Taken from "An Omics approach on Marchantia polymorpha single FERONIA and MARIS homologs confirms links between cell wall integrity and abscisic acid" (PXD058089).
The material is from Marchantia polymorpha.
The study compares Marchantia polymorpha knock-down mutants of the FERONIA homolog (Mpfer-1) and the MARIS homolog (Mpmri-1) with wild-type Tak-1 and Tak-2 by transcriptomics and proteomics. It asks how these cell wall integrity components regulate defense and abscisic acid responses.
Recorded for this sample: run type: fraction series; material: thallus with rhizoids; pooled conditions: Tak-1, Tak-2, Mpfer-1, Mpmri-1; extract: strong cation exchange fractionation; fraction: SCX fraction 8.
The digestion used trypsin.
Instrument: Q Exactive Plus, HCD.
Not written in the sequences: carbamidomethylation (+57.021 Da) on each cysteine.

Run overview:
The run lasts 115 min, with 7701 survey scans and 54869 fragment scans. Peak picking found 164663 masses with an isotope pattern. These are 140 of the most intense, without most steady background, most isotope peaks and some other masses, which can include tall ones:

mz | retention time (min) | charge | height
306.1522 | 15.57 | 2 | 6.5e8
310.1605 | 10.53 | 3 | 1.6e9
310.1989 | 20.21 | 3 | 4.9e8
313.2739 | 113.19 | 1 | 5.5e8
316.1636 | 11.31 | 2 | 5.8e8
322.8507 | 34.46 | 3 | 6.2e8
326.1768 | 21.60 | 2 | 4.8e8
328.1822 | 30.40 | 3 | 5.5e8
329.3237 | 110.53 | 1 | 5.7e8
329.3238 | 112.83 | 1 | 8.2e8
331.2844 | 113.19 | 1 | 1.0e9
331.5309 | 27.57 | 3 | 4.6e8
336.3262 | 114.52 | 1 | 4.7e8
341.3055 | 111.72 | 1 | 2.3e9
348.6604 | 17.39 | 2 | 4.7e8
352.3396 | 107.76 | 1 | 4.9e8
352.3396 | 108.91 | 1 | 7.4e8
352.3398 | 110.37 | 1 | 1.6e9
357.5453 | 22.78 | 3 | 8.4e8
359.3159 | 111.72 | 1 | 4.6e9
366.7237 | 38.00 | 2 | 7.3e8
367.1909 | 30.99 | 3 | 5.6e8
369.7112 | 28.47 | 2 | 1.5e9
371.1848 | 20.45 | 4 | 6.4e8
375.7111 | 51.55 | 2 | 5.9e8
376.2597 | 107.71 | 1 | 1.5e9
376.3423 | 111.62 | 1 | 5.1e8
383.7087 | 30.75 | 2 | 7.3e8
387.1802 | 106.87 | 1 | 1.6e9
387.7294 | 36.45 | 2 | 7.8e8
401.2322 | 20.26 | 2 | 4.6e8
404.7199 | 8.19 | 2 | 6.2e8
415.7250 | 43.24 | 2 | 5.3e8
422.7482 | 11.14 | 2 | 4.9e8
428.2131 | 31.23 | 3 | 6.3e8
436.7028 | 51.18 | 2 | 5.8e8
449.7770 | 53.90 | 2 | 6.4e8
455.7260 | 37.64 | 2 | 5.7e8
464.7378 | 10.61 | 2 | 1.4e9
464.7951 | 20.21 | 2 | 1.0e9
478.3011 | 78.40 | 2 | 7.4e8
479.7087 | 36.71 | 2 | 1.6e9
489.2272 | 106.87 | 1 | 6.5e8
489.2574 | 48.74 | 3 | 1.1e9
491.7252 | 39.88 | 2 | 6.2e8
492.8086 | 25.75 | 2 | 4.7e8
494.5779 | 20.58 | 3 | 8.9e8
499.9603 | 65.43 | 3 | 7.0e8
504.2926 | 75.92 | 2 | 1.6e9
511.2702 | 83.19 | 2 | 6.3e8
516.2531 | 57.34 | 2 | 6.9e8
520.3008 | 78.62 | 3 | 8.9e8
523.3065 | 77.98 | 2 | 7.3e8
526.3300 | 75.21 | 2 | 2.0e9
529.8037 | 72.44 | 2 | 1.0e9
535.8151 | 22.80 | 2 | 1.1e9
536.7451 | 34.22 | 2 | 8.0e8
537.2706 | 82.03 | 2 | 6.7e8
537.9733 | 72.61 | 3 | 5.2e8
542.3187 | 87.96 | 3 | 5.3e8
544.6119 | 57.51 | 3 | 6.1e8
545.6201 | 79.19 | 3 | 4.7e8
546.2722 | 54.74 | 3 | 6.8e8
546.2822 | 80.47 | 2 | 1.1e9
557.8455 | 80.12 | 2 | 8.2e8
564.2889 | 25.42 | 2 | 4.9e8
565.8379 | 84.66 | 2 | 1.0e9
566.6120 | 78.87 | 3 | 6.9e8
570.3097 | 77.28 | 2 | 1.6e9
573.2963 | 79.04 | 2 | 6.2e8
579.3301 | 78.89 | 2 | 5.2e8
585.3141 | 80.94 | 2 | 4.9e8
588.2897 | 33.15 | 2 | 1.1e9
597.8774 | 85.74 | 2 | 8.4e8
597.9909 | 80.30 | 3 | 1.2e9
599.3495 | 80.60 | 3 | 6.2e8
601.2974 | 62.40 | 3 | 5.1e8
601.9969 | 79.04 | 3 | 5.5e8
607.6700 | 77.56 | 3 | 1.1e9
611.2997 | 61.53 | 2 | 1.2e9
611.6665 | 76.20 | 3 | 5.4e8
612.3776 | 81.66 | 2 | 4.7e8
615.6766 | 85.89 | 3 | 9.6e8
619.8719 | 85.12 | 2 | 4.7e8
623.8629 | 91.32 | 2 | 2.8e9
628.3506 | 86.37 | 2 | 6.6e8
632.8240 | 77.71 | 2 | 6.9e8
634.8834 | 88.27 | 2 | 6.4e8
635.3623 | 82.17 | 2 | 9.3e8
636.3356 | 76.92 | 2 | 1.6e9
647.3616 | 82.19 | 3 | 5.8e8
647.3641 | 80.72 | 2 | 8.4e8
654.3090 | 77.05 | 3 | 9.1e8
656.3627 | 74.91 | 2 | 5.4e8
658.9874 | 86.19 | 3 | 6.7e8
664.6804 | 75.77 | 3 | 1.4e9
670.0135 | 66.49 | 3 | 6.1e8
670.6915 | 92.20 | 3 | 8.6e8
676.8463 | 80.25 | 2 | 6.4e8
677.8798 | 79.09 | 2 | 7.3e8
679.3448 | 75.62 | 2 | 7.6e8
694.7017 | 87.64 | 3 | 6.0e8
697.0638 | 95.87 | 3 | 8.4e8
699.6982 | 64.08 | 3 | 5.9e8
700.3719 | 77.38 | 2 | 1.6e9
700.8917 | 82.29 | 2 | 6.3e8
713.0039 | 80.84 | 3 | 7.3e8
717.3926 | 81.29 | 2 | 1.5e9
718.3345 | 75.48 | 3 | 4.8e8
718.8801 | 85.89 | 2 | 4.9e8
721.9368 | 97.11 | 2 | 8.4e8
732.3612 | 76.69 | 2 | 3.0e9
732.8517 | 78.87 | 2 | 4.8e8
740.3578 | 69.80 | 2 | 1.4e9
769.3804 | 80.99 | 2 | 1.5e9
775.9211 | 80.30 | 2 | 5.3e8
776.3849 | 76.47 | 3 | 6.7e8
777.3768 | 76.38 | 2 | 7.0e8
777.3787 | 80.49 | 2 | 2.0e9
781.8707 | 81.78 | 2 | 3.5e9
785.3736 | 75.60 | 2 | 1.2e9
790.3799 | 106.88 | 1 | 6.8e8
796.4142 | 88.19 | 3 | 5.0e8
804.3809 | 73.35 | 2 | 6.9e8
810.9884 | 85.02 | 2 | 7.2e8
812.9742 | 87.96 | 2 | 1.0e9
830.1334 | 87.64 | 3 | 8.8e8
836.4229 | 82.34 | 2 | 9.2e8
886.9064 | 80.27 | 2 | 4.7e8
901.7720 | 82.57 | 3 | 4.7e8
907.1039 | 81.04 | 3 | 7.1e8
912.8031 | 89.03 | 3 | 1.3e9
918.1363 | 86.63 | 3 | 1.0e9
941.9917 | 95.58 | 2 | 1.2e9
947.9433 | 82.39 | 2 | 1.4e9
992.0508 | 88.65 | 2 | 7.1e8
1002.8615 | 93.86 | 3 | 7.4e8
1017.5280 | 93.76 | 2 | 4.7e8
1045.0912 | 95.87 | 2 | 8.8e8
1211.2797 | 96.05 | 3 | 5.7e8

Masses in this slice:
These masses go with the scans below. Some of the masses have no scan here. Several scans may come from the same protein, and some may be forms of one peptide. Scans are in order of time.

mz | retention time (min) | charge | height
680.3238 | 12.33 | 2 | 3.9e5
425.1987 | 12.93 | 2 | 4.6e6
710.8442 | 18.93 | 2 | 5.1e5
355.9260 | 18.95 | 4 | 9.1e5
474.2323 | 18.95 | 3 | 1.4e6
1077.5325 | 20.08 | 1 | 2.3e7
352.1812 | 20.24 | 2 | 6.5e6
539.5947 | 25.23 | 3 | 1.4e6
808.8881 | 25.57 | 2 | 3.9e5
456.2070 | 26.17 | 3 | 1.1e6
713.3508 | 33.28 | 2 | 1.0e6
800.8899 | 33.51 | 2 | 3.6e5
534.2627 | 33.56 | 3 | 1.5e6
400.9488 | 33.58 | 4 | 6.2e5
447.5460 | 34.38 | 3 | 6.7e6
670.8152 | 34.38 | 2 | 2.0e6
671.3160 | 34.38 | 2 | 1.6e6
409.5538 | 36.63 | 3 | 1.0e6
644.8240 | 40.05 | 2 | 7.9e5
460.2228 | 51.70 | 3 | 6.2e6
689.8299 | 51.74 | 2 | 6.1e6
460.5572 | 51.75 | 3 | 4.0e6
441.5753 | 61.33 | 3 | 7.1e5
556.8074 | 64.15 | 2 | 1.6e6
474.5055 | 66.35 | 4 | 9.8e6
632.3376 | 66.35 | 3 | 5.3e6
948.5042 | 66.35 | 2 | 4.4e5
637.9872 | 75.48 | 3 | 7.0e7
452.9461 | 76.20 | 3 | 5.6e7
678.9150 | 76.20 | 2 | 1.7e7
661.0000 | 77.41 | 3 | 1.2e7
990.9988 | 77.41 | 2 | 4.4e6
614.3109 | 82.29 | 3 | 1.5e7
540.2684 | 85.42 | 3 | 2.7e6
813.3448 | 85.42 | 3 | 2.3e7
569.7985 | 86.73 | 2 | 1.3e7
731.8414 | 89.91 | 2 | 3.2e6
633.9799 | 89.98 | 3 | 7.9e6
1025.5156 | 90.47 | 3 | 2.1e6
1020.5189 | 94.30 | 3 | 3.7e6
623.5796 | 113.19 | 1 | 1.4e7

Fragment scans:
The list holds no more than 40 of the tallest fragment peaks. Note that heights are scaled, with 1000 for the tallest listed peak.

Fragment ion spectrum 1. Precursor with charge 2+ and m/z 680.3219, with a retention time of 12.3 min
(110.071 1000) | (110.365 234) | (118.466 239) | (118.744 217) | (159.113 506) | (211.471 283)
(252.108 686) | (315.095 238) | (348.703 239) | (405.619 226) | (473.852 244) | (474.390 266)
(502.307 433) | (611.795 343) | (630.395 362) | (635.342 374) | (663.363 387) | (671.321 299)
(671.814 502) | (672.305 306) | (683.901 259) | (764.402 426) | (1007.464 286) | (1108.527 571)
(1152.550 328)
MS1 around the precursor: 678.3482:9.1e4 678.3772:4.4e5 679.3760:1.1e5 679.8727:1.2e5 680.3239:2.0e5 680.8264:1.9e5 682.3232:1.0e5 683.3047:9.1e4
Proposed peptides: none found

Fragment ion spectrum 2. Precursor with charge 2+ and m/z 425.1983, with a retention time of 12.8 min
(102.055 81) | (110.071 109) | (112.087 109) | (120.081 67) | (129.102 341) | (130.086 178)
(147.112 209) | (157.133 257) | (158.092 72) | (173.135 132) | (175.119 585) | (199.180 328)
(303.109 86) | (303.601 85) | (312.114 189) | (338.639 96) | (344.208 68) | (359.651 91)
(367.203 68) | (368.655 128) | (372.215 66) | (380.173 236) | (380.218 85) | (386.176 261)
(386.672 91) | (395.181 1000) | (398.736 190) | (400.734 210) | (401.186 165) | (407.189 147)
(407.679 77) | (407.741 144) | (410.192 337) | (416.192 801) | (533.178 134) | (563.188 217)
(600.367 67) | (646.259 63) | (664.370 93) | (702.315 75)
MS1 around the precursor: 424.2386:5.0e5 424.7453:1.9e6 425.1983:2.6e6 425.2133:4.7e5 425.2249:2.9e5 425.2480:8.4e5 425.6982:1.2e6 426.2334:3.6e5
Proposed peptides: not identified

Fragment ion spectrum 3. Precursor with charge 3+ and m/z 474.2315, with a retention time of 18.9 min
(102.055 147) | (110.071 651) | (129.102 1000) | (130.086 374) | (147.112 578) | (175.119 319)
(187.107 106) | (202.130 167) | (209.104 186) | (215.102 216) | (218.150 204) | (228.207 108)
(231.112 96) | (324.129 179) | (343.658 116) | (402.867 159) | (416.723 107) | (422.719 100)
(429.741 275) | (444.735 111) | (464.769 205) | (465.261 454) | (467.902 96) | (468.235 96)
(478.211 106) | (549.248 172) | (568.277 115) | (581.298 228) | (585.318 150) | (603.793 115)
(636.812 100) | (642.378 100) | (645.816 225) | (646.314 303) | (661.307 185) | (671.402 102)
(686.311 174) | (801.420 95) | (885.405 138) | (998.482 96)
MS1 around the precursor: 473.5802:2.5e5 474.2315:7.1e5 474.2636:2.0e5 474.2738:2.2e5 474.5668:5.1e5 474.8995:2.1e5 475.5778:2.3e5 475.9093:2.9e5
Proposed peptides: {"VDAHIAQHADSEK": "99%"}
Annotation:
| m/z | ion |
|---|---|
| 147.112 | y1 |
| 478.211 | y4 |
| 549.248 | y5 |
| 686.311 | y6 |
| 343.658 | y6++ |
| 885.405 | y8 |
| 998.482 | y9 |
| 568.277 | y10++ |
| 603.793 | y11++ |
| 402.867 | y11+++ |
| 661.307 | y12++ |
| 215.102 | b2 |
| 129.102 | y1-H2O |
| 130.086 | y1-NH3 |
| 187.107 | a2 |
| 468.235 | precursor-H2O+++ |
| 324.129 | DAH internal |
| 102.055 | immonium E |
| 110.071 | immonium H |

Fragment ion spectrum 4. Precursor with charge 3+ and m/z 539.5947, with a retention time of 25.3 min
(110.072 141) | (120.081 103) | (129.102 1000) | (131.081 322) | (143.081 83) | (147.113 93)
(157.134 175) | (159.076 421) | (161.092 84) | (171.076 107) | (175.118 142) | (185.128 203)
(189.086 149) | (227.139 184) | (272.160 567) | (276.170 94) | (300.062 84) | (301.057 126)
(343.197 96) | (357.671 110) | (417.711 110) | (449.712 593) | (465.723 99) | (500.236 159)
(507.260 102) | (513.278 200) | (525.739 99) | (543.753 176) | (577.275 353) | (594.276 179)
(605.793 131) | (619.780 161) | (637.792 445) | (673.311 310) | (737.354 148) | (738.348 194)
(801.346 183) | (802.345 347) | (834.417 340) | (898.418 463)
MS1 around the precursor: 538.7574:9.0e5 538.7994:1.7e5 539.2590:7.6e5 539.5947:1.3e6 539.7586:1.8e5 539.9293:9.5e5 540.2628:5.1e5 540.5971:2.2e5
Proposed peptides: {"SALASTSTPSHPM(+15.99)SAR": "99%"}
Annotation:
| m/z | ion |
|---|---|
| 175.118 | y1 |
| 577.275 | y5 |
| 357.671 | y6++ |
| 898.418 | y8 |
| 449.712 | y8++ |
| 500.236 | y9++ |
| 543.753 | y10++ |
| 594.276 | y11++ |
| 637.792 | y12++ |
| 673.311 | y13++ |
| 159.076 | b2 |
| 272.160 | b3 |
| 343.197 | b4 |
| 513.278 | y5-CH4SO |
| 834.417 | y8-CH4SO |
| 417.711 | y8-CH4SO++ |
| 605.793 | y12-CH4SO++ |
| 131.081 | a2 |
| 157.134 | AL-CO internal |
| 161.092 | ST-CO internal |
| 171.076 | ST-H2O internal |
| 185.128 | AL internal |
| 189.086 | ST internal |
| 110.072 | immonium H |

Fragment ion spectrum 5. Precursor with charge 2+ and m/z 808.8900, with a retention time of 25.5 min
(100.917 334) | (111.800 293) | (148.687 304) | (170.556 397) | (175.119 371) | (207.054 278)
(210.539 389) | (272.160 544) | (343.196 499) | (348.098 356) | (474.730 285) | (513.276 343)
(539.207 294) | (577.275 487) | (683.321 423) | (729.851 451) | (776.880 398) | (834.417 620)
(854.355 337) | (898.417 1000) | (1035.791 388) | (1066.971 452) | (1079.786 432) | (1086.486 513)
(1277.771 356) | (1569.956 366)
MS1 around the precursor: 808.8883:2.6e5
Same neutral mass as scan 4, at another charge and at about the same time. Shared peaks include that scan's b3, b4, y1, y5 and y8.
Proposed peptides: {"SALASTSTPSHPM(+15.99)SAR": "90%"}
Annotation:
| m/z | ion |
|---|---|
| 175.119 | y1 |
| 577.275 | y5 |
| 898.417 | y8 |
| 729.851 | y14++ |
| 272.160 | b3 |
| 343.196 | b4 |
| 513.276 | y5-CH4SO |
| 834.417 | y8-CH4SO |

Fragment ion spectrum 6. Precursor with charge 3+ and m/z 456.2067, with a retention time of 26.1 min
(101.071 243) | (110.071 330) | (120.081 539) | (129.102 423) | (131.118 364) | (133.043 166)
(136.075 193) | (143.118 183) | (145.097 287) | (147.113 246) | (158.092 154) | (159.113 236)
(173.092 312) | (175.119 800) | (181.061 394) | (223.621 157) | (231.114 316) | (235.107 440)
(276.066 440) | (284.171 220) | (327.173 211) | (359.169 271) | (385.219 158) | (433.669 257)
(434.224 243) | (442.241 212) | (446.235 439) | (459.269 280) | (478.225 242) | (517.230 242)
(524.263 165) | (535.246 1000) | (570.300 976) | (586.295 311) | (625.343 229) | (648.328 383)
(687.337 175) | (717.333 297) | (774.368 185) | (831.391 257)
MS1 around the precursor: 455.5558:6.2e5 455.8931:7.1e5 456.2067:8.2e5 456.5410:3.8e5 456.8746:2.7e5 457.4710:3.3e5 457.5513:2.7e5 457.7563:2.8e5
Proposed peptides: {"LCDFGSTSTNHK": "99%"}
Annotation:
| m/z | ion |
|---|---|
| 147.113 | y1 |
| 284.171 | y2 |
| 586.295 | y5 |
| 687.337 | y6 |
| 774.368 | y7 |
| 831.391 | y8 |
| 129.102 | y1-H2O |
| 110.071 | immonium H |
| 120.081 | immonium F |
| 133.043 | immonium C(cam) |

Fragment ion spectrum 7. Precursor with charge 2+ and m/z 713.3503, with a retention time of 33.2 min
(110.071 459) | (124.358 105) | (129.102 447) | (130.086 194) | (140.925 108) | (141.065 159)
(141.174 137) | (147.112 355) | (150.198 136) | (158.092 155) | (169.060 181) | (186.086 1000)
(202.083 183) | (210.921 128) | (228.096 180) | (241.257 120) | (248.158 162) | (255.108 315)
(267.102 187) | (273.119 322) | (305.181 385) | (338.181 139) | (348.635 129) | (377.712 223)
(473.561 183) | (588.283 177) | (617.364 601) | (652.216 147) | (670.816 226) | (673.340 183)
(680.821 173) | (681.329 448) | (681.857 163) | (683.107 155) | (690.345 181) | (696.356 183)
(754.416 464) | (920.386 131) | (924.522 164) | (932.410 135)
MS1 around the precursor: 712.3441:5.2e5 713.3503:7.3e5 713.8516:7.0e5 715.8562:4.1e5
Proposed peptides: no confident match

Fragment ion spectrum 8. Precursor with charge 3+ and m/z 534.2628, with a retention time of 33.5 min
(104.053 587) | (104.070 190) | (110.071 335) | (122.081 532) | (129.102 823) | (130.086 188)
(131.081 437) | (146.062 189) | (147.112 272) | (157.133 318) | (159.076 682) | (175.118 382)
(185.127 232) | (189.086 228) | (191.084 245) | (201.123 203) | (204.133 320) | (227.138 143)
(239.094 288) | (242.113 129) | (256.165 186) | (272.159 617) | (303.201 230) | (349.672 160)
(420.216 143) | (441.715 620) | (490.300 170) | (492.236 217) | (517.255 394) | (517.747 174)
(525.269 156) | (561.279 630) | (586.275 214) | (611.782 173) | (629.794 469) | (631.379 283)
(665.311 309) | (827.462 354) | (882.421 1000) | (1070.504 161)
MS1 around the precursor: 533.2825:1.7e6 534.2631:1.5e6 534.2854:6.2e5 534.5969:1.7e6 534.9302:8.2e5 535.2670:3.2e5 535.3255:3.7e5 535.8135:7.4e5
Compared with scan 4, this peptide measures about 16.00 Da lighter. Shared peaks include that scan's b2, b3 and y1. Shifted by that mass, divided by the ion's charge: scan 4's y5 to 561.279, y6++ to 349.672, y8 to 882.421, y8++ to 441.715, y9++ to 492.236.
Proposed peptides: {"SALASTSTPSHPMSAR": "99%"}
Annotation:
| m/z | ion |
|---|---|
| 175.118 | y1 |
| 561.279 | y5 |
| 349.672 | y6++ |
| 882.421 | y8 |
| 441.715 | y8++ |
| 492.236 | y9++ |
| 1070.504 | y10 |
| 586.275 | y11++ |
| 629.794 | y12++ |
| 665.311 | y13++ |
| 159.076 | b2 |
| 272.159 | b3 |
| 131.081 | a2 |
| 157.133 | AL-CO internal |
| 185.127 | AL internal |
| 189.086 | ST internal |
| 256.165 | ALA internal |
| 104.053 | immonium M |
| 110.071 | immonium H |

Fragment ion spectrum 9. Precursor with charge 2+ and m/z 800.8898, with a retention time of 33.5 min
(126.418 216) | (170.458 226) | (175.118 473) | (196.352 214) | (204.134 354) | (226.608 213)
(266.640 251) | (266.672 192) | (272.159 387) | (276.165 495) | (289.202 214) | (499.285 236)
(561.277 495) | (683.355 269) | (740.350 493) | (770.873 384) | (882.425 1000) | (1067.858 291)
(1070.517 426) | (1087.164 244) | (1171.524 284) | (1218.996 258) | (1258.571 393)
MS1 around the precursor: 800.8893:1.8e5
Same neutral mass as scan 8, in a different charge state and at about the same time. Recurring here: scan 8's b3, y1, y5, y8 and y10.
Proposed peptides: {"SALASTSTPSHPMSAR": "90%"}
Annotation:
| m/z | ion |
|---|---|
| 175.118 | y1 |
| 561.277 | y5 |
| 882.425 | y8 |
| 1070.517 | y10 |
| 1258.571 | y12 |
| 272.159 | b3 |

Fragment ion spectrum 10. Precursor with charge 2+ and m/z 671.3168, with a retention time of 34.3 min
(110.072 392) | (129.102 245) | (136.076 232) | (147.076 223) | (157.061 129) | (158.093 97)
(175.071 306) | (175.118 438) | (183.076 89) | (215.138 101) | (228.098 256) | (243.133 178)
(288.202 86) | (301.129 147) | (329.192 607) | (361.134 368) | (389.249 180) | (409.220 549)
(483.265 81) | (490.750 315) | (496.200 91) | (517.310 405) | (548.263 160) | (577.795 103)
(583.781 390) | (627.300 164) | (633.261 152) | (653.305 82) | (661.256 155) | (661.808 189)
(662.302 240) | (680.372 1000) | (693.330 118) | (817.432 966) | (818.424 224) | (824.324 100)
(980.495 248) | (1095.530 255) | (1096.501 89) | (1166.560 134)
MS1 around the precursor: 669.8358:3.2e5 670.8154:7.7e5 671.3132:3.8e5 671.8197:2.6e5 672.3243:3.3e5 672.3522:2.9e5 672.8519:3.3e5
Proposed peptides: {"SSADYHYQTLR as its M+1 isotope": "99%"}
Annotation:
| m/z | ion |
|---|---|
| 175.118 | y1 |
| 288.202 | y2 |
| 389.249 | y3 |
| 517.310 | y4 |
| 680.372 | y5 |
| 817.432 | y6 |
| 409.220 | y6++ |
| 980.495 | y7 |
| 490.750 | y7++ |
| 1095.530 | y8 |
| 548.263 | y8++ |
| 1166.560 | y9 |
| 583.781 | y9++ |
| 627.300 | y10++ |
| 175.071 | b2 |
| 361.134 | b4 |
| 661.256 | b6 |
| 824.324 | b7 |
| 158.093 | y1-NH3 |
| 157.061 | b2-H2O |
| 228.098 | b3-H2O |
| 147.076 | a2 |
| 633.261 | a6 |
| 661.808 | precursor-H2O++ |
| 662.302 | precursor-NH3++ |
| 215.138 | TL internal |
| 301.129 | YH internal |
| 110.072 | immonium H |
| 136.076 | immonium Y |

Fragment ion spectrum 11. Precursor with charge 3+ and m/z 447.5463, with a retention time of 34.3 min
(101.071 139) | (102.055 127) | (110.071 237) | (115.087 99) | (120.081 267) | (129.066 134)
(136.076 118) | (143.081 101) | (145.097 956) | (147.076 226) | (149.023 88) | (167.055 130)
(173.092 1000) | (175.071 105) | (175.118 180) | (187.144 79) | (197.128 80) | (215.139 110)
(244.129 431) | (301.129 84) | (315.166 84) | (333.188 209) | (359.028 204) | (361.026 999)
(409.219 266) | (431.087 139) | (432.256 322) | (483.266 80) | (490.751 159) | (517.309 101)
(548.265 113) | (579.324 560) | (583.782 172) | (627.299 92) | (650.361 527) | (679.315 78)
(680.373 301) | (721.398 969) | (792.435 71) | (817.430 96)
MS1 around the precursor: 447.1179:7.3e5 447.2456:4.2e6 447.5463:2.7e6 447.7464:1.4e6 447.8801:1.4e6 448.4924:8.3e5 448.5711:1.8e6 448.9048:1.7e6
Proposed peptides: {"SSADYHYQTLR": "99%"}
Annotation:
| m/z | ion |
|---|---|
| 175.118 | y1 |
| 517.309 | y4 |
| 680.373 | y5 |
| 817.430 | y6 |
| 409.219 | y6++ |
| 490.751 | y7++ |
| 548.265 | y8++ |
| 583.782 | y9++ |
| 627.299 | y10++ |
| 175.071 | b2 |
| 147.076 | a2 |
| 101.071 | immonium Q |
| 110.071 | immonium H |
| 136.076 | immonium Y |

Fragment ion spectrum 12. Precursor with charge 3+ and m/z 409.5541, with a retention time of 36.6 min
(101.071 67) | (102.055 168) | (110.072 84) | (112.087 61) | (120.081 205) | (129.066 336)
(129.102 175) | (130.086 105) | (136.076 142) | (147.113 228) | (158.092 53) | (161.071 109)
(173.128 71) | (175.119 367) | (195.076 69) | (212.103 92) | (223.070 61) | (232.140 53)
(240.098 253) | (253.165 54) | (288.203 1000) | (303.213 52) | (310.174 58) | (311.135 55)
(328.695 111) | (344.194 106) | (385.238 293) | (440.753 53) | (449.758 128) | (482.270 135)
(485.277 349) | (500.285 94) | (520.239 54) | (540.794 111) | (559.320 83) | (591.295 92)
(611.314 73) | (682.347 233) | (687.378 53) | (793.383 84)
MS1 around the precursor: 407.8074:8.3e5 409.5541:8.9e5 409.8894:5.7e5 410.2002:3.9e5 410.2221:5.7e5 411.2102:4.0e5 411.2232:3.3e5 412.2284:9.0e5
Proposed peptides: {"EQAEIRPDLR": "99%"}
Annotation:
| m/z | ion |
|---|---|
| 175.119 | y1 |
| 288.203 | y2 |
| 500.285 | y4 |
| 328.695 | y5++ |
| 385.238 | y6++ |
| 449.758 | y7++ |
| 485.277 | y8++ |
| 158.092 | y1-NH3 |
| 482.270 | y4-H2O |
| 440.753 | y7-H2O++ |
| 540.794 | y9-NH3++ |
| 240.098 | b2-H2O |
| 311.135 | b3-H2O |
| 102.055 | a1 |
| 101.071 | immonium Q |
| 112.087 | immonium R-NH3 |

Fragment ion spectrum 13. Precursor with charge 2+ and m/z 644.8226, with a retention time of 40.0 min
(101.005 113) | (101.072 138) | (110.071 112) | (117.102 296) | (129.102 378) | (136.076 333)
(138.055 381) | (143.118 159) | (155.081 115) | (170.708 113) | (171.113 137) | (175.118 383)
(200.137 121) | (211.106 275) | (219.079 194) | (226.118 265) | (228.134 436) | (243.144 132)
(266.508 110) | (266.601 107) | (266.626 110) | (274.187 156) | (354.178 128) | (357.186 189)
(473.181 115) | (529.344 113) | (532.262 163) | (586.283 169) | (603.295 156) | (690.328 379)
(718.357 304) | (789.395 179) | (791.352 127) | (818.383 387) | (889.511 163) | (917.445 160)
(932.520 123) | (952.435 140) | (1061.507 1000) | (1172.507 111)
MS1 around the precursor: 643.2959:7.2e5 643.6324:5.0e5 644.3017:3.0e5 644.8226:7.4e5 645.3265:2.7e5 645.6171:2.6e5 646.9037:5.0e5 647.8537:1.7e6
Proposed peptides: {"VQGSVQSAGGWGR": "99%"}
Annotation:
| m/z | ion |
|---|---|
| 175.118 | y1 |
| 532.262 | y5 |
| 603.295 | y6 |
| 690.328 | y7 |
| 818.383 | y8 |
| 917.445 | y9 |
| 1061.507 | y11 |
| 228.134 | b2 |
| 586.283 | y12-H2O++ |
| 211.106 | b2-NH3 |
| 354.178 | b4-H2O |
| 200.137 | a2 |
| 101.072 | immonium Q |

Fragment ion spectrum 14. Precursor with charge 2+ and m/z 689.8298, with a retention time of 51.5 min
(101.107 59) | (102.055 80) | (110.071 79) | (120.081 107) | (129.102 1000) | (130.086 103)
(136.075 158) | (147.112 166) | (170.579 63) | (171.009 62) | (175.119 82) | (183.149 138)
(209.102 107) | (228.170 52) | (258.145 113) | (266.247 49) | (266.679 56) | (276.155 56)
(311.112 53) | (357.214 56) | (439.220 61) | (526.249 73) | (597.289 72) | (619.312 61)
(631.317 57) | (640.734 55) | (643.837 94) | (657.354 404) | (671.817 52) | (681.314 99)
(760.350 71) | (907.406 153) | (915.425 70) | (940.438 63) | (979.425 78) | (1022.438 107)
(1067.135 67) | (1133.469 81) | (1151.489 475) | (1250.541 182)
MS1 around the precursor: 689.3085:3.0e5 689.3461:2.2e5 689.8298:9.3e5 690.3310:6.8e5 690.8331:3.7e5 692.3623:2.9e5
Proposed peptides: {"KVEDFYASYEK": "99%"}
Annotation:
| m/z | ion |
|---|---|
| 147.112 | y1 |
| 276.155 | y2 |
| 439.220 | y3 |
| 526.249 | y4 |
| 597.289 | y5 |
| 760.350 | y6 |
| 907.406 | y7 |
| 1022.438 | y8 |
| 1151.489 | y9 |
| 1250.541 | y10 |
| 228.170 | b2 |
| 357.214 | b3 |
| 619.312 | b5 |
| 940.438 | b8 |
| 129.102 | y1-H2O |
| 130.086 | y1-NH3 |
| 258.145 | y2-H2O |
| 1133.469 | y9-H2O |
| 101.107 | a1 |
| 681.314 | precursor-NH3++ |
| 102.055 | immonium E |
| 120.081 | immonium F |
| 136.075 | immonium Y |

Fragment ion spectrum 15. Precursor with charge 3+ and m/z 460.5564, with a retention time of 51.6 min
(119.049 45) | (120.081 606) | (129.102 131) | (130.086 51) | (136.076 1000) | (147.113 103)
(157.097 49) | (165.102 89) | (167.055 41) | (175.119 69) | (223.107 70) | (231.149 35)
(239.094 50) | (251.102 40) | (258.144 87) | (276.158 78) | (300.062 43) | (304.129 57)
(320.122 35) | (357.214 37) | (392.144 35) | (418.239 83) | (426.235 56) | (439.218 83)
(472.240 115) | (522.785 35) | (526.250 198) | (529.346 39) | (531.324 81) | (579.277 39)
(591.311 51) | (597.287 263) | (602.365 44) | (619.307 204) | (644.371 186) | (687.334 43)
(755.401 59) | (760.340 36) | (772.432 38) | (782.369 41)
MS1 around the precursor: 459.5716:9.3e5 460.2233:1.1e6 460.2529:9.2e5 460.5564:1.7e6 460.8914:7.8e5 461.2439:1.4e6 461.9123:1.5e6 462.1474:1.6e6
Proposed peptides: {"KVEDFYASYEK as its M+1 isotope": "99%"}
Annotation:
| m/z | ion |
|---|---|
| 147.113 | y1 |
| 276.158 | y2 |
| 439.218 | y3 |
| 526.250 | y4 |
| 597.287 | y5 |
| 357.214 | b3 |
| 472.240 | b4 |
| 619.307 | b5 |
| 782.369 | b6 |
| 129.102 | y1-H2O |
| 130.086 | y1-NH3 |
| 258.144 | y2-H2O |
| 579.277 | y5-H2O |
| 591.311 | a5 |
| 223.107 | SY-CO internal |
| 251.102 | SY internal |
| 392.144 | EDF internal |
| 120.081 | immonium F |
| 136.076 | immonium Y |

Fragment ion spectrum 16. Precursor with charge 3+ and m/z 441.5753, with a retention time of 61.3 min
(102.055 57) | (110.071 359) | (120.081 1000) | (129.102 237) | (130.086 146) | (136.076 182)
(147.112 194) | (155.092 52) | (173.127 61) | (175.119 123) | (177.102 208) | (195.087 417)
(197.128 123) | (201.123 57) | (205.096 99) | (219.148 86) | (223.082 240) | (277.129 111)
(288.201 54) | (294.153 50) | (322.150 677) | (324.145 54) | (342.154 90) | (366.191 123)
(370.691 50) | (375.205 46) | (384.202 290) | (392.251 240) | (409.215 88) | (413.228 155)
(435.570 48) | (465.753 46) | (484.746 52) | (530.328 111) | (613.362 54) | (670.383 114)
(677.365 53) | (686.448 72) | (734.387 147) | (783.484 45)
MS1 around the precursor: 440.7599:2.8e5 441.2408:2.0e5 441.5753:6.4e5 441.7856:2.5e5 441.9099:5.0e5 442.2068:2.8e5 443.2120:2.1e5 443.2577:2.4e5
Proposed peptides: {"QLIVEHDLPMK": "90%"}
Annotation:
| m/z | ion |
|---|---|
| 147.112 | y1 |
| 375.205 | y3 |
| 370.691 | y6++ |
| 484.746 | y8++ |
| 129.102 | y1-H2O |
| 130.086 | y1-NH3 |
| 409.215 | b7-H2O++ |
| 465.753 | b8-H2O++ |
| 435.570 | precursor-H2O+++ |
| 102.055 | immonium E |
| 110.071 | immonium H |

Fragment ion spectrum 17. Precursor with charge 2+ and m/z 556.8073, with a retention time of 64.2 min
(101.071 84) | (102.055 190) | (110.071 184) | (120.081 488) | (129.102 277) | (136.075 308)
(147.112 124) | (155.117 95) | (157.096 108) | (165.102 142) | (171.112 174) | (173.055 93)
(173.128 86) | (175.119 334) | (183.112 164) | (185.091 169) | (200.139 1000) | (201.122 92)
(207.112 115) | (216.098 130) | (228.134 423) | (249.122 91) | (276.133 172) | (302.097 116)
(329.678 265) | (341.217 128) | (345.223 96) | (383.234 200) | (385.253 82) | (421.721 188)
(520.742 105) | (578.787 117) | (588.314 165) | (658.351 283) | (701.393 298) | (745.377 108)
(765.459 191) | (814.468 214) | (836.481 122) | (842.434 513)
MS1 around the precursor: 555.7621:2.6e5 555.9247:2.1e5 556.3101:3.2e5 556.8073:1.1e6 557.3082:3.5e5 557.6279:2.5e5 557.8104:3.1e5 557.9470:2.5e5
Proposed peptides: {"LGVPSPLSEGR as its M+1 isotope": "90%"}
Annotation:
| m/z | ion |
|---|---|
| 175.119 | y1 |
| 658.351 | y6 |
| 329.678 | y6++ |
| 745.377 | y7 |
| 842.434 | y8 |
| 421.721 | y8++ |
| 171.112 | b2 |
| 102.055 | immonium E |

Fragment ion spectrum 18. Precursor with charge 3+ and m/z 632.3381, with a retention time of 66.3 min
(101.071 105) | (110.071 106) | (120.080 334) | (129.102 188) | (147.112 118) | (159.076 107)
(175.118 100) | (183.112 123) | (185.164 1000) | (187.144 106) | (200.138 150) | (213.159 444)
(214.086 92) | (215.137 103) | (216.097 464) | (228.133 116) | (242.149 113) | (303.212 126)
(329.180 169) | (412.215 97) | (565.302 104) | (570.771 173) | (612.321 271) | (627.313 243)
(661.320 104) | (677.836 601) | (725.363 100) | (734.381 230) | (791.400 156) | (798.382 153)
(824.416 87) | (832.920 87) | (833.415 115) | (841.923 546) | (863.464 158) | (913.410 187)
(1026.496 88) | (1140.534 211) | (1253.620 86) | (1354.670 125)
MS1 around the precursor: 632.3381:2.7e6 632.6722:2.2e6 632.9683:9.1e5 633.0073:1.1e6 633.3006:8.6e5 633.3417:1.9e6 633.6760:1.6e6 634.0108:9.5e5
Proposed peptides: {"LVTNITLNLDADHGDRK": "99%"}
Annotation:
| m/z | ion |
|---|---|
| 147.112 | y1 |
| 303.212 | y2 |
| 612.321 | y5 |
| 798.382 | y7 |
| 913.410 | y8 |
| 1026.496 | y9 |
| 1140.534 | y10 |
| 570.771 | y10++ |
| 1253.620 | y11 |
| 627.313 | y11++ |
| 1354.670 | y12 |
| 677.836 | y12++ |
| 734.381 | y13++ |
| 791.400 | y14++ |
| 841.923 | y15++ |
| 213.159 | b2 |
| 129.102 | y1-H2O |
| 832.920 | y15-H2O++ |
| 833.415 | y15-NH3++ |
| 185.164 | a2 |
| 187.144 | IT-CO internal |
| 200.138 | NI-CO internal |
| 215.137 | IT internal |
| 216.097 | TN internal |
| 228.133 | NI internal |
| 329.180 | TNI internal |
| 110.071 | immonium H |

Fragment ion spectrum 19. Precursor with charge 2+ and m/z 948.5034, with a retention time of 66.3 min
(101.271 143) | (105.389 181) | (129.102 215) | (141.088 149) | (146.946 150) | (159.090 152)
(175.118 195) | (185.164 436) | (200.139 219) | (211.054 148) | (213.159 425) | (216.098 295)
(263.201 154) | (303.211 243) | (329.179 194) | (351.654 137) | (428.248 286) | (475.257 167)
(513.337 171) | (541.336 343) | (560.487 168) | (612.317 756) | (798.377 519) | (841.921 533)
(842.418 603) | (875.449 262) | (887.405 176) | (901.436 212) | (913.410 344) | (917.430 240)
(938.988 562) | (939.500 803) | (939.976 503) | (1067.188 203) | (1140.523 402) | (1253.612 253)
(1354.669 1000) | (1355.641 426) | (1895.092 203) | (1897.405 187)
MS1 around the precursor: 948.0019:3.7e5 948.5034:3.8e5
Proposed peptides: {"LVTNITLNLDADHGDRK as its M+1 isotope": "99%"}
Annotation:
| m/z | ion |
|---|---|
| 303.211 | y2 |
| 475.257 | y4 |
| 612.317 | y5 |
| 798.377 | y7 |
| 913.410 | y8 |
| 1140.523 | y10 |
| 1253.612 | y11 |
| 1354.669 | y12 |
| 841.921 | y15++ |
| 213.159 | b2 |
| 428.248 | b4 |
| 541.336 | b5 |
| 129.102 | y1-H2O |
| 185.164 | a2 |
| 513.337 | a5 |
| 938.988 | precursor-H2O++ |
| 939.500 | precursor-NH3++ |
| 216.098 | TN internal |
| 329.179 | TNI internal |
| 842.418 | y15++ iso1 |

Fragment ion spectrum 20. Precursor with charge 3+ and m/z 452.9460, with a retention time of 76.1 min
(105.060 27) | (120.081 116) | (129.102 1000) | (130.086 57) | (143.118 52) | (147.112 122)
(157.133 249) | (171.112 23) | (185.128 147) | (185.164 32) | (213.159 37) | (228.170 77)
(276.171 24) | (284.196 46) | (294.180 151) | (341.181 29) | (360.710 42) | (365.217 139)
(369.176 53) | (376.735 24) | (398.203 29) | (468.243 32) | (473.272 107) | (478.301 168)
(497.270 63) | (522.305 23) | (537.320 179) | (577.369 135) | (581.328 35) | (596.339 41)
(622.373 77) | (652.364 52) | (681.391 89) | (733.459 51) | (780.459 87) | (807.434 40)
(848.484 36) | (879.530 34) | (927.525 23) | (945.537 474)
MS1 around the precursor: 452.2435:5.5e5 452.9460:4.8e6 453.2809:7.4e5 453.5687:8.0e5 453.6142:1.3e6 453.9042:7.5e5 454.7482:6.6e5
Proposed peptides: {"LAVKPDGVVLAFK": "99%"}
Annotation:
| m/z | ion |
|---|---|
| 147.112 | y1 |
| 294.180 | y2 |
| 365.217 | y3 |
| 478.301 | y4 |
| 577.369 | y5 |
| 733.459 | y7 |
| 848.484 | y8 |
| 945.537 | y9 |
| 473.272 | y9++ |
| 537.320 | y10++ |
| 622.373 | y12++ |
| 185.128 | b2 |
| 284.196 | b3 |
| 681.391 | b7 |
| 780.459 | b8 |
| 879.530 | b9 |
| 129.102 | y1-H2O |
| 130.086 | y1-NH3 |
| 276.171 | y2-H2O |
| 927.525 | y9-H2O |
| 157.133 | a2 |
| 143.118 | AV-CO internal |
| 171.112 | AV internal |
| 185.164 | VL-CO internal |
| 213.159 | VL internal |
| 228.170 | VK internal |
| 341.181 | KPD internal |
| 369.176 | PDGV internal |
| 398.203 | KPDG internal |
| 468.243 | PDGVV internal |
| 581.328 | PDGVVL internal |
| 120.081 | immonium F |

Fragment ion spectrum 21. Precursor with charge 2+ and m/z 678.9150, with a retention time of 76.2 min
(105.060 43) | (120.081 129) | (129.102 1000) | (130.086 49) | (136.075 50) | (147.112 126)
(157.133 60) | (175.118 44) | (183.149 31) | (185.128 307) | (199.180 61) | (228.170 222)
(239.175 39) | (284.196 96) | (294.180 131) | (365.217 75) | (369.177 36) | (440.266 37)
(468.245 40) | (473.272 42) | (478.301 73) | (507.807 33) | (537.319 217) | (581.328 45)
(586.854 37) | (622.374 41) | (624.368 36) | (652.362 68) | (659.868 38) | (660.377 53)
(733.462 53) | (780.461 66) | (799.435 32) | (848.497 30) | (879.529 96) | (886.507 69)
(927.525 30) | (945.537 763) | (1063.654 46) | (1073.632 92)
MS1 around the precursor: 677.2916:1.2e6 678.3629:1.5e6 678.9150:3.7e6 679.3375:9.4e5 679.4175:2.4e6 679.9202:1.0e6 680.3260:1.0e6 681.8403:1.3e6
The same neutral mass as scan 20, in a different charge state and at about the same time. Shared peaks include that scan's y2, y3, y4, y7, y9, y9++, y10++ and y12++.
Proposed peptides: {"LAVKPDGVVLAFK": "99%"}
Annotation:
| m/z | ion |
|---|---|
| 147.112 | y1 |
| 294.180 | y2 |
| 365.217 | y3 |
| 478.301 | y4 |
| 733.462 | y7 |
| 945.537 | y9 |
| 473.272 | y9++ |
| 1073.632 | y10 |
| 537.319 | y10++ |
| 586.854 | y11++ |
| 622.374 | y12++ |
| 185.128 | b2 |
| 284.196 | b3 |
| 624.368 | b6 |
| 780.461 | b8 |
| 879.529 | b9 |
| 440.266 | b9++ |
| 1063.654 | b11 |
| 129.102 | y1-H2O |
| 130.086 | y1-NH3 |
| 927.525 | y9-H2O |
| 157.133 | a2 |
| 228.170 | VK internal |
| 369.177 | PDGV internal |
| 468.245 | PDGVV internal |
| 581.328 | PDGVVL internal |
| 120.081 | immonium F |

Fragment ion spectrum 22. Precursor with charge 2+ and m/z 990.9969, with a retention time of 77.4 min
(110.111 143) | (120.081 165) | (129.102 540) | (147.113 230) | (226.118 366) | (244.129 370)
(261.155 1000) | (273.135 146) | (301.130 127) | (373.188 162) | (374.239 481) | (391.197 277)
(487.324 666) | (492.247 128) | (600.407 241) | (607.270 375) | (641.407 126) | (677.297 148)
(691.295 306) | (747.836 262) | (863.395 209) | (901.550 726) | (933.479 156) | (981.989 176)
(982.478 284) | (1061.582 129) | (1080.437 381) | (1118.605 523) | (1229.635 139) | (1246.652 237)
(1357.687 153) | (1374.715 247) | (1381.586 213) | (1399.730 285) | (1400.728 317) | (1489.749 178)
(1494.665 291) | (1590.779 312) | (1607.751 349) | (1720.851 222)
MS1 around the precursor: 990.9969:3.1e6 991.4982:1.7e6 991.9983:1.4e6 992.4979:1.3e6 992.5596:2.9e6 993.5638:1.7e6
Proposed peptides: {"DKFTDQQGCPGFILINK": "99%"}
Annotation:
| m/z | ion |
|---|---|
| 147.113 | y1 |
| 261.155 | y2 |
| 374.239 | y3 |
| 487.324 | y4 |
| 600.407 | y5 |
| 901.550 | y8 |
| 1061.582 | y9 |
| 1118.605 | y10 |
| 1246.652 | y11 |
| 1374.715 | y12 |
| 1489.749 | y13 |
| 1590.779 | y14 |
| 933.479 | y16++ |
| 244.129 | b2 |
| 391.197 | b3 |
| 492.247 | b4 |
| 607.270 | b5 |
| 863.395 | b7 |
| 1080.437 | b9 |
| 1381.586 | b12 |
| 691.295 | b12++ |
| 1494.665 | b13 |
| 747.836 | b13++ |
| 1607.751 | b14 |
| 1720.851 | b15 |
| 129.102 | y1-H2O |
| 1229.635 | y11-NH3 |
| 1357.687 | y12-NH3 |
| 226.118 | b2-H2O |
| 373.188 | b3-H2O |
| 981.989 | precursor-H2O++ |
| 982.478 | precursor-NH3++ |
| 120.081 | immonium F |

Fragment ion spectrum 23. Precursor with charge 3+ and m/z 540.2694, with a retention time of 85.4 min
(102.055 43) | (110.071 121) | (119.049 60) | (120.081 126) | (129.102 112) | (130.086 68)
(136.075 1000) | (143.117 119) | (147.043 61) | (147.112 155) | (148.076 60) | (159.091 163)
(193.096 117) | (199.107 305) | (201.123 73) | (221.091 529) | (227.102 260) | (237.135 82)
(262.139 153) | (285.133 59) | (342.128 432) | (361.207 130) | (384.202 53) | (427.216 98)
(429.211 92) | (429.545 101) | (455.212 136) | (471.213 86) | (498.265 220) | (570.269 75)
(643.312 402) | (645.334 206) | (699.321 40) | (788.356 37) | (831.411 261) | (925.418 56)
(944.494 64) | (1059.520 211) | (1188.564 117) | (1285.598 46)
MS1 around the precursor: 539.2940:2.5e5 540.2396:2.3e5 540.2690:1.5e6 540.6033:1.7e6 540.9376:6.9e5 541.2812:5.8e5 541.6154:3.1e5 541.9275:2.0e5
Proposed peptides: {"YGLPEDIWFHVDK": "99%"}
Annotation:
| m/z | ion |
|---|---|
| 147.112 | y1 |
| 262.139 | y2 |
| 361.207 | y3 |
| 498.265 | y4 |
| 645.334 | y5 |
| 831.411 | y6 |
| 944.494 | y7 |
| 1059.520 | y8 |
| 1188.564 | y9 |
| 643.312 | y10++ |
| 429.211 | y10+++ |
| 221.091 | b2 |
| 129.102 | y1-H2O |
| 130.086 | y1-NH3 |
| 193.096 | a2 |
| 199.107 | PE-CO internal |
| 227.102 | PE internal |
| 237.135 | HV internal |
| 285.133 | FH internal |
| 342.128 | PED internal |
| 384.202 | FHV internal |
| 455.212 | LPED internal |
| 471.213 | WFH internal |
| 788.356 | PEDIWF internal |
| 102.055 | immonium E |
| 110.071 | immonium H |
| 120.081 | immonium F |
| 136.075 | immonium Y |
| 159.091 | immonium W |
| 429.545 | y10+++ iso1 |

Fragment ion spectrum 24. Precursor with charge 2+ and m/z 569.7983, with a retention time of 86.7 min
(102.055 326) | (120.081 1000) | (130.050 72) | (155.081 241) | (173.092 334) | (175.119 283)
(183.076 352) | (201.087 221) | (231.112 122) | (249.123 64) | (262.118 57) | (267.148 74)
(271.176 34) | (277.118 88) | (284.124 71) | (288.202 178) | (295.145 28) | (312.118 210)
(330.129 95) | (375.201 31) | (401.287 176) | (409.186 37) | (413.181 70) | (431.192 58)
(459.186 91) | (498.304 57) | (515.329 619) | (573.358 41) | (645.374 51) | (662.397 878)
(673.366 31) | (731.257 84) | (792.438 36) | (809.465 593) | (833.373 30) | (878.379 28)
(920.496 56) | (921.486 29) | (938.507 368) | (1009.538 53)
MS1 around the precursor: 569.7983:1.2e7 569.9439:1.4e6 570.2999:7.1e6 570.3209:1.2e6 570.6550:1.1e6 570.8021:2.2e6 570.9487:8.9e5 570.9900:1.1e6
Proposed peptides: {"EAEFFNLLR": "99%"}
Annotation:
| m/z | ion |
|---|---|
| 175.119 | y1 |
| 288.202 | y2 |
| 401.287 | y3 |
| 515.329 | y4 |
| 662.397 | y5 |
| 809.465 | y6 |
| 938.507 | y7 |
| 1009.538 | y8 |
| 201.087 | b2 |
| 330.129 | b3 |
| 271.176 | y2-NH3 |
| 498.304 | y4-NH3 |
| 645.374 | y5-NH3 |
| 792.438 | y6-NH3 |
| 920.496 | y7-H2O |
| 921.486 | y7-NH3 |
| 183.076 | b2-H2O |
| 312.118 | b3-H2O |
| 459.186 | b4-H2O |
| 833.373 | b7-H2O |
| 102.055 | a1 |
| 173.092 | a2 |
| 249.123 | EF-CO internal |
| 262.118 | FN internal |
| 267.148 | FF-CO internal |
| 277.118 | EF internal |
| 295.145 | FF internal |
| 375.201 | FNL internal |
| 409.186 | FFN internal |
| 120.081 | immonium F |

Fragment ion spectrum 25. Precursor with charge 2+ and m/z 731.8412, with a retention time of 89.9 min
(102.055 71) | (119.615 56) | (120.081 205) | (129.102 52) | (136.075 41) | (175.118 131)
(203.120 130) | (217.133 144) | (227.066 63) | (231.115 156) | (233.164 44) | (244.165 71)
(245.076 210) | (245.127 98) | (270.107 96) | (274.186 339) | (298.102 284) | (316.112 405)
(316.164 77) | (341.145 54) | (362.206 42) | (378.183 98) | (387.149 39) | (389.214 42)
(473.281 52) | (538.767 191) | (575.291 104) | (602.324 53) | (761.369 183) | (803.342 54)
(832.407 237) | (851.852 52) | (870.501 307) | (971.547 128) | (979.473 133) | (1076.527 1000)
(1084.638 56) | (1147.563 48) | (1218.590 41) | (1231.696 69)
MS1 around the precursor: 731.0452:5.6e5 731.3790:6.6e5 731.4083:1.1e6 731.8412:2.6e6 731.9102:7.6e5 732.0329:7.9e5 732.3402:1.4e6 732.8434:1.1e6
Proposed peptides: {"EDAAPFAWWDVR": "99%"}
Annotation:
| m/z | ion |
|---|---|
| 175.118 | y1 |
| 274.186 | y2 |
| 389.214 | y3 |
| 575.291 | y4 |
| 761.369 | y5 |
| 832.407 | y6 |
| 979.473 | y7 |
| 1076.527 | y8 |
| 538.767 | y8++ |
| 1147.563 | y9 |
| 1218.590 | y10 |
| 245.076 | b2 |
| 316.112 | b3 |
| 387.149 | b4 |
| 227.066 | b2-H2O |
| 298.102 | b3-H2O |
| 102.055 | a1 |
| 217.133 | PF-CO internal |
| 245.127 | PF internal |
| 316.164 | APF internal |
| 803.342 | PFAWWD internal |
| 120.081 | immonium F |
Probably mixed in: MVFLTPTIIVGDR [z=2] - b2 231.115, b3 378.183, y8 870.501, y9 971.547, y10 1084.638, y11 1231.696

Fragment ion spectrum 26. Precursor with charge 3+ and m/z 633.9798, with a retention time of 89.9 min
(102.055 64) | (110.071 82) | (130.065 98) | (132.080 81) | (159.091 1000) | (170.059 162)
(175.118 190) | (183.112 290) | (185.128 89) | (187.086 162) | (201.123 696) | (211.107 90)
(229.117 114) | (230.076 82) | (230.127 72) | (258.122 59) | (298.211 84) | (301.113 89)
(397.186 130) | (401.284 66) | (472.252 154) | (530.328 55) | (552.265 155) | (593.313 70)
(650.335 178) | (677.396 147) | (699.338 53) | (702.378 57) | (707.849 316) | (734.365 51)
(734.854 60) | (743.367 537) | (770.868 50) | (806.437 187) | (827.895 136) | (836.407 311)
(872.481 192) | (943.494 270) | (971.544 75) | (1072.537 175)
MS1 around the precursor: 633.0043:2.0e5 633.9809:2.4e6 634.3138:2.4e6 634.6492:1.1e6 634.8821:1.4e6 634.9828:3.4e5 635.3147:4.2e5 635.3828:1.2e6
Proposed peptides: {"EVWADNLEHEFELIR": "99%"}
Annotation:
| m/z | ion |
|---|---|
| 175.118 | y1 |
| 401.284 | y3 |
| 530.328 | y4 |
| 677.396 | y5 |
| 806.437 | y6 |
| 943.494 | y7 |
| 472.252 | y7++ |
| 1072.537 | y8 |
| 593.313 | y9++ |
| 650.335 | y10++ |
| 707.849 | y11++ |
| 743.367 | y12++ |
| 836.407 | y13++ |
| 229.117 | b2 |
| 699.338 | y11-NH3++ |
| 734.365 | y12-H2O++ |
| 734.854 | y12-NH3++ |
| 827.895 | y13-NH3++ |
| 211.107 | b2-H2O |
| 397.186 | b3-H2O |
| 102.055 | a1 |
| 201.123 | a2 |
| 230.076 | DN internal |
| 230.127 | WA-CO internal |
| 258.122 | WA internal |
| 301.113 | ADN internal |
| 110.071 | immonium H |
| 159.091 | immonium W |
Probably mixed in: IALVGLEAVIDR [z=2] - b2 185.128, b3 298.211, y6 702.378, y8 872.481, y9 971.544

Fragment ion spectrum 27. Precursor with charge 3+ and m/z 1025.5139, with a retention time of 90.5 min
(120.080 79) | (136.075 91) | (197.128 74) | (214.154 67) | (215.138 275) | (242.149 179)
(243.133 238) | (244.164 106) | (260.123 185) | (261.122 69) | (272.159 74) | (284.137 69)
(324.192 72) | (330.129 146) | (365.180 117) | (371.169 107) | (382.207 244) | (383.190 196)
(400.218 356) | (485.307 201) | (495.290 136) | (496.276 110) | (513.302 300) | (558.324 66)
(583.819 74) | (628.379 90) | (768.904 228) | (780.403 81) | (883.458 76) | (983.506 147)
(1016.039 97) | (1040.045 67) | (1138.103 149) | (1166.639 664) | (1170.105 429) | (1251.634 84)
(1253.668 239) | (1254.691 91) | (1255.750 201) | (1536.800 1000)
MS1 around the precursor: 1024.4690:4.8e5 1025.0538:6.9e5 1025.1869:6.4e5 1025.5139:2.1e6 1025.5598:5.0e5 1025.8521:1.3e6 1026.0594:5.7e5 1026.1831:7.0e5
Proposed peptides: {"EIVDDYPYLAM(+15.99)DTEFPGVVVRPVGTFK as its M+1 isotope": "60%"}
Annotation:
| m/z | ion |
|---|---|
| 1255.750 | y12 |
| 628.379 | y12++ |
| 983.506 | y18++ |
| 1040.045 | y19++ |
| 1170.105 | y21++ |
| 1251.634 | y22++ |
| 243.133 | b2 |
| 1138.103 | y21-CH4SO++ |
| 324.192 | b3-H2O |
| 215.138 | a2 |
| 330.129 | VDD internal |
| 120.080 | immonium F |
| 136.075 | immonium Y |

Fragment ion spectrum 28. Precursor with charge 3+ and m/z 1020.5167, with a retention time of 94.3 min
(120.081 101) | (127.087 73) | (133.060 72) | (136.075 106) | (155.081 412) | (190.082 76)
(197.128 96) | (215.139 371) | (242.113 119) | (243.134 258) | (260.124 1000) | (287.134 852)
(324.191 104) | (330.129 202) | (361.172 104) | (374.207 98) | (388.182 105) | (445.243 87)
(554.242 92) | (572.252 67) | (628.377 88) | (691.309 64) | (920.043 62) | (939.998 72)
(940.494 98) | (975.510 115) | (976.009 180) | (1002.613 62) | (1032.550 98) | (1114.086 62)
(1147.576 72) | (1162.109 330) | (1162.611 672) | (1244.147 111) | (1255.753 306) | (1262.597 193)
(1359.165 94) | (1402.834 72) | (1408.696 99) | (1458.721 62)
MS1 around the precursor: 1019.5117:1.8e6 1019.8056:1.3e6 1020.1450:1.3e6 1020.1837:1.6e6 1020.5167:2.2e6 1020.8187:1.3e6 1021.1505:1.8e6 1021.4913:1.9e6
Proposed peptides: {"EIVDDYPYLAMDTEFPGVVVRPVGTFK as its M+2 isotope": "90%"}
Annotation:
| m/z | ion |
|---|---|
| 1002.613 | y9 |
| 1255.753 | y12 |
| 628.377 | y12++ |
| 1402.834 | y13 |
| 939.998 | y17++ |
| 975.510 | y18++ |
| 1162.109 | y21++ |
| 243.134 | b2 |
| 572.252 | b5 |
| 324.191 | b3-H2O |
| 554.242 | b5-H2O |
| 215.139 | a2 |
| 330.129 | VDD internal |
| 374.207 | PYL internal |
| 445.243 | PYLA internal |
| 691.309 | PYLAMD internal |
| 120.081 | immonium F |
| 136.075 | immonium Y |
| 940.494 | y17++ iso1 |
| 976.009 | y18++ iso1 |
| 1162.611 | y21++ iso1 |

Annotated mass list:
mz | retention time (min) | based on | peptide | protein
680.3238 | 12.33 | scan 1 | unknown | -
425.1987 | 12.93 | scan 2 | unknown | -
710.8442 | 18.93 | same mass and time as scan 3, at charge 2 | VDAHIAQHADSEK | non-specific serine/threonine protein kinase (A0A176WAL4)
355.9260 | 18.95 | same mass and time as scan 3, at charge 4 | VDAHIAQHADSEK | non-specific serine/threonine protein kinase (A0A176WAL4)
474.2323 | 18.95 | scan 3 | VDAHIAQHADSEK | non-specific serine/threonine protein kinase (A0A176WAL4)
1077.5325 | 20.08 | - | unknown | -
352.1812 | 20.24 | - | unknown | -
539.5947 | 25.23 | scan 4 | SALASTSTPSHPM(+15.99)SAR | non-specific serine/threonine protein kinase (A0AAF6AXB7)
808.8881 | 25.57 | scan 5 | SALASTSTPSHPM(+15.99)SAR | non-specific serine/threonine protein kinase (A0AAF6AXB7)
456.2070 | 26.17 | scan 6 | LCDFGSTSTNHK | non-specific serine/threonine protein kinase (A0AAF6AXB7)
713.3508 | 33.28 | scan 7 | unknown | -
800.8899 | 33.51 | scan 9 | SALASTSTPSHPMSAR | non-specific serine/threonine protein kinase (A0AAF6AXB7)
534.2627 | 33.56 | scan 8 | SALASTSTPSHPMSAR | non-specific serine/threonine protein kinase (A0AAF6AXB7)
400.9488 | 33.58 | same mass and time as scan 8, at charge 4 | SALASTSTPSHPMSAR | non-specific serine/threonine protein kinase (A0AAF6AXB7)
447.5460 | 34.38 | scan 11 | SSADYHYQTLR | poly(A)-specific ribonuclease (A0A176VH30)
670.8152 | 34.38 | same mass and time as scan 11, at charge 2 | SSADYHYQTLR | poly(A)-specific ribonuclease (A0A176VH30)
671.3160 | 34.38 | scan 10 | SSADYHYQTLR as its M+1 isotope | poly(A)-specific ribonuclease (A0A176VH30)
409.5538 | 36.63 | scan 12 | EQAEIRPDLR | non-specific serine/threonine protein kinase (A0AAF6AXB7)
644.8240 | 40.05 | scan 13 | VQGSVQSAGGWGR | non-specific serine/threonine protein kinase (A0AAF6AXB7)
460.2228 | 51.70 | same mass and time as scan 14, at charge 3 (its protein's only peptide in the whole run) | KVEDFYASYEK | Cytochrome c oxidase subunit 5C (A0AAF6AVC9) (rests on one peptide)
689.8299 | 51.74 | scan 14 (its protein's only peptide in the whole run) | KVEDFYASYEK | Cytochrome c oxidase subunit 5C (A0AAF6AVC9) (rests on one peptide)
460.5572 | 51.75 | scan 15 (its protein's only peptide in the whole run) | KVEDFYASYEK as its M+1 isotope | Cytochrome c oxidase subunit 5C (A0AAF6AVC9) (rests on one peptide)
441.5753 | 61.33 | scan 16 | QLIVEHDLPMK | non-specific serine/threonine protein kinase (A0A176WAL4)
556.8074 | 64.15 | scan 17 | LGVPSPLSEGR as its M+1 isotope | non-specific serine/threonine protein kinase (A0AAF6AXB7)
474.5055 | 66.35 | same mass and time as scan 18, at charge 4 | LVTNITLNLDADHGDRK | Ricin B lectin domain-containing protein (A0A176VHH5)
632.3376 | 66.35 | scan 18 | LVTNITLNLDADHGDRK | Ricin B lectin domain-containing protein (A0A176VHH5)
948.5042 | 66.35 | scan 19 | LVTNITLNLDADHGDRK as its M+1 isotope | Ricin B lectin domain-containing protein (A0A176VHH5)
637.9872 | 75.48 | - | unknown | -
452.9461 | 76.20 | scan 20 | LAVKPDGVVLAFK | Ricin B lectin domain-containing protein (A0A176VHH5)
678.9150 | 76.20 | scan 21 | LAVKPDGVVLAFK | Ricin B lectin domain-containing protein (A0A176VHH5)
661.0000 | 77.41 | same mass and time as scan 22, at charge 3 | DKFTDQQGCPGFILINK | Ricin B lectin domain-containing protein (A0A176VHH5)
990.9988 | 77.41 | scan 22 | DKFTDQQGCPGFILINK | Ricin B lectin domain-containing protein (A0A176VHH5)
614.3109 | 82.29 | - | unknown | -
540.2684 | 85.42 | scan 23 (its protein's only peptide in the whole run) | YGLPEDIWFHVDK | NFACT RNA-binding domain-containing protein (A0A176WB29) (rests on one peptide)
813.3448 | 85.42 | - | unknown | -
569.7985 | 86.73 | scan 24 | EAEFFNLLR | poly(A)-specific ribonuclease (A0A176VH30)
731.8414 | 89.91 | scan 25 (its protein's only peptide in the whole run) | EDAAPFAWWDVR | Protein NEOXANTHIN-DEFICIENT 1 (A0AAF6AQ93) (rests on one peptide)
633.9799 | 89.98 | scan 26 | EVWADNLEHEFELIR | poly(A)-specific ribonuclease (A0A176VH30)
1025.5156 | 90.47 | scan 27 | EIVDDYPYLAM(+15.99)DTEFPGVVVRPVGTFK as its M+1 isotope (uncertain) | poly(A)-specific ribonuclease (A0A176VH30), if the peptide is right
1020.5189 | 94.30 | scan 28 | EIVDDYPYLAMDTEFPGVVVRPVGTFK as its M+2 isotope | poly(A)-specific ribonuclease (A0A176VH30)
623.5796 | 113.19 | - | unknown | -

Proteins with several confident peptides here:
- Scans 3 and 16: 2 peptides of non-specific serine/threonine protein kinase (AXG93_1762s1220, A0A176WAL4). These scans cover residues 1247-1259 and 1635-1645 of its 1683 residues.
- Scans 4, 5, 6, 8, 9, 12, 13 and 17: 5 peptides of non-specific serine/threonine protein kinase (Mp_3g04270, A0AAF6AXB7). These scans cover residues 171-182, 316-325, 434-446, 604-619 and 696-706 of its 785 residues.
- Scans 10, 11, 24, 26 and 28: 4 peptides of poly(A)-specific ribonuclease (AXG93_1847s1350, A0A176VH30). These scans cover residues 14-66 and 183-191 of its 360 residues. Scan 27 may belong here too.
- Scans 18, 19, 20, 21 and 22: 3 peptides of Ricin B lectin domain-containing protein (AXG93_209s1330, A0A176VHH5). These scans cover residues 53-65, 81-97 and 144-160 of its 199 residues.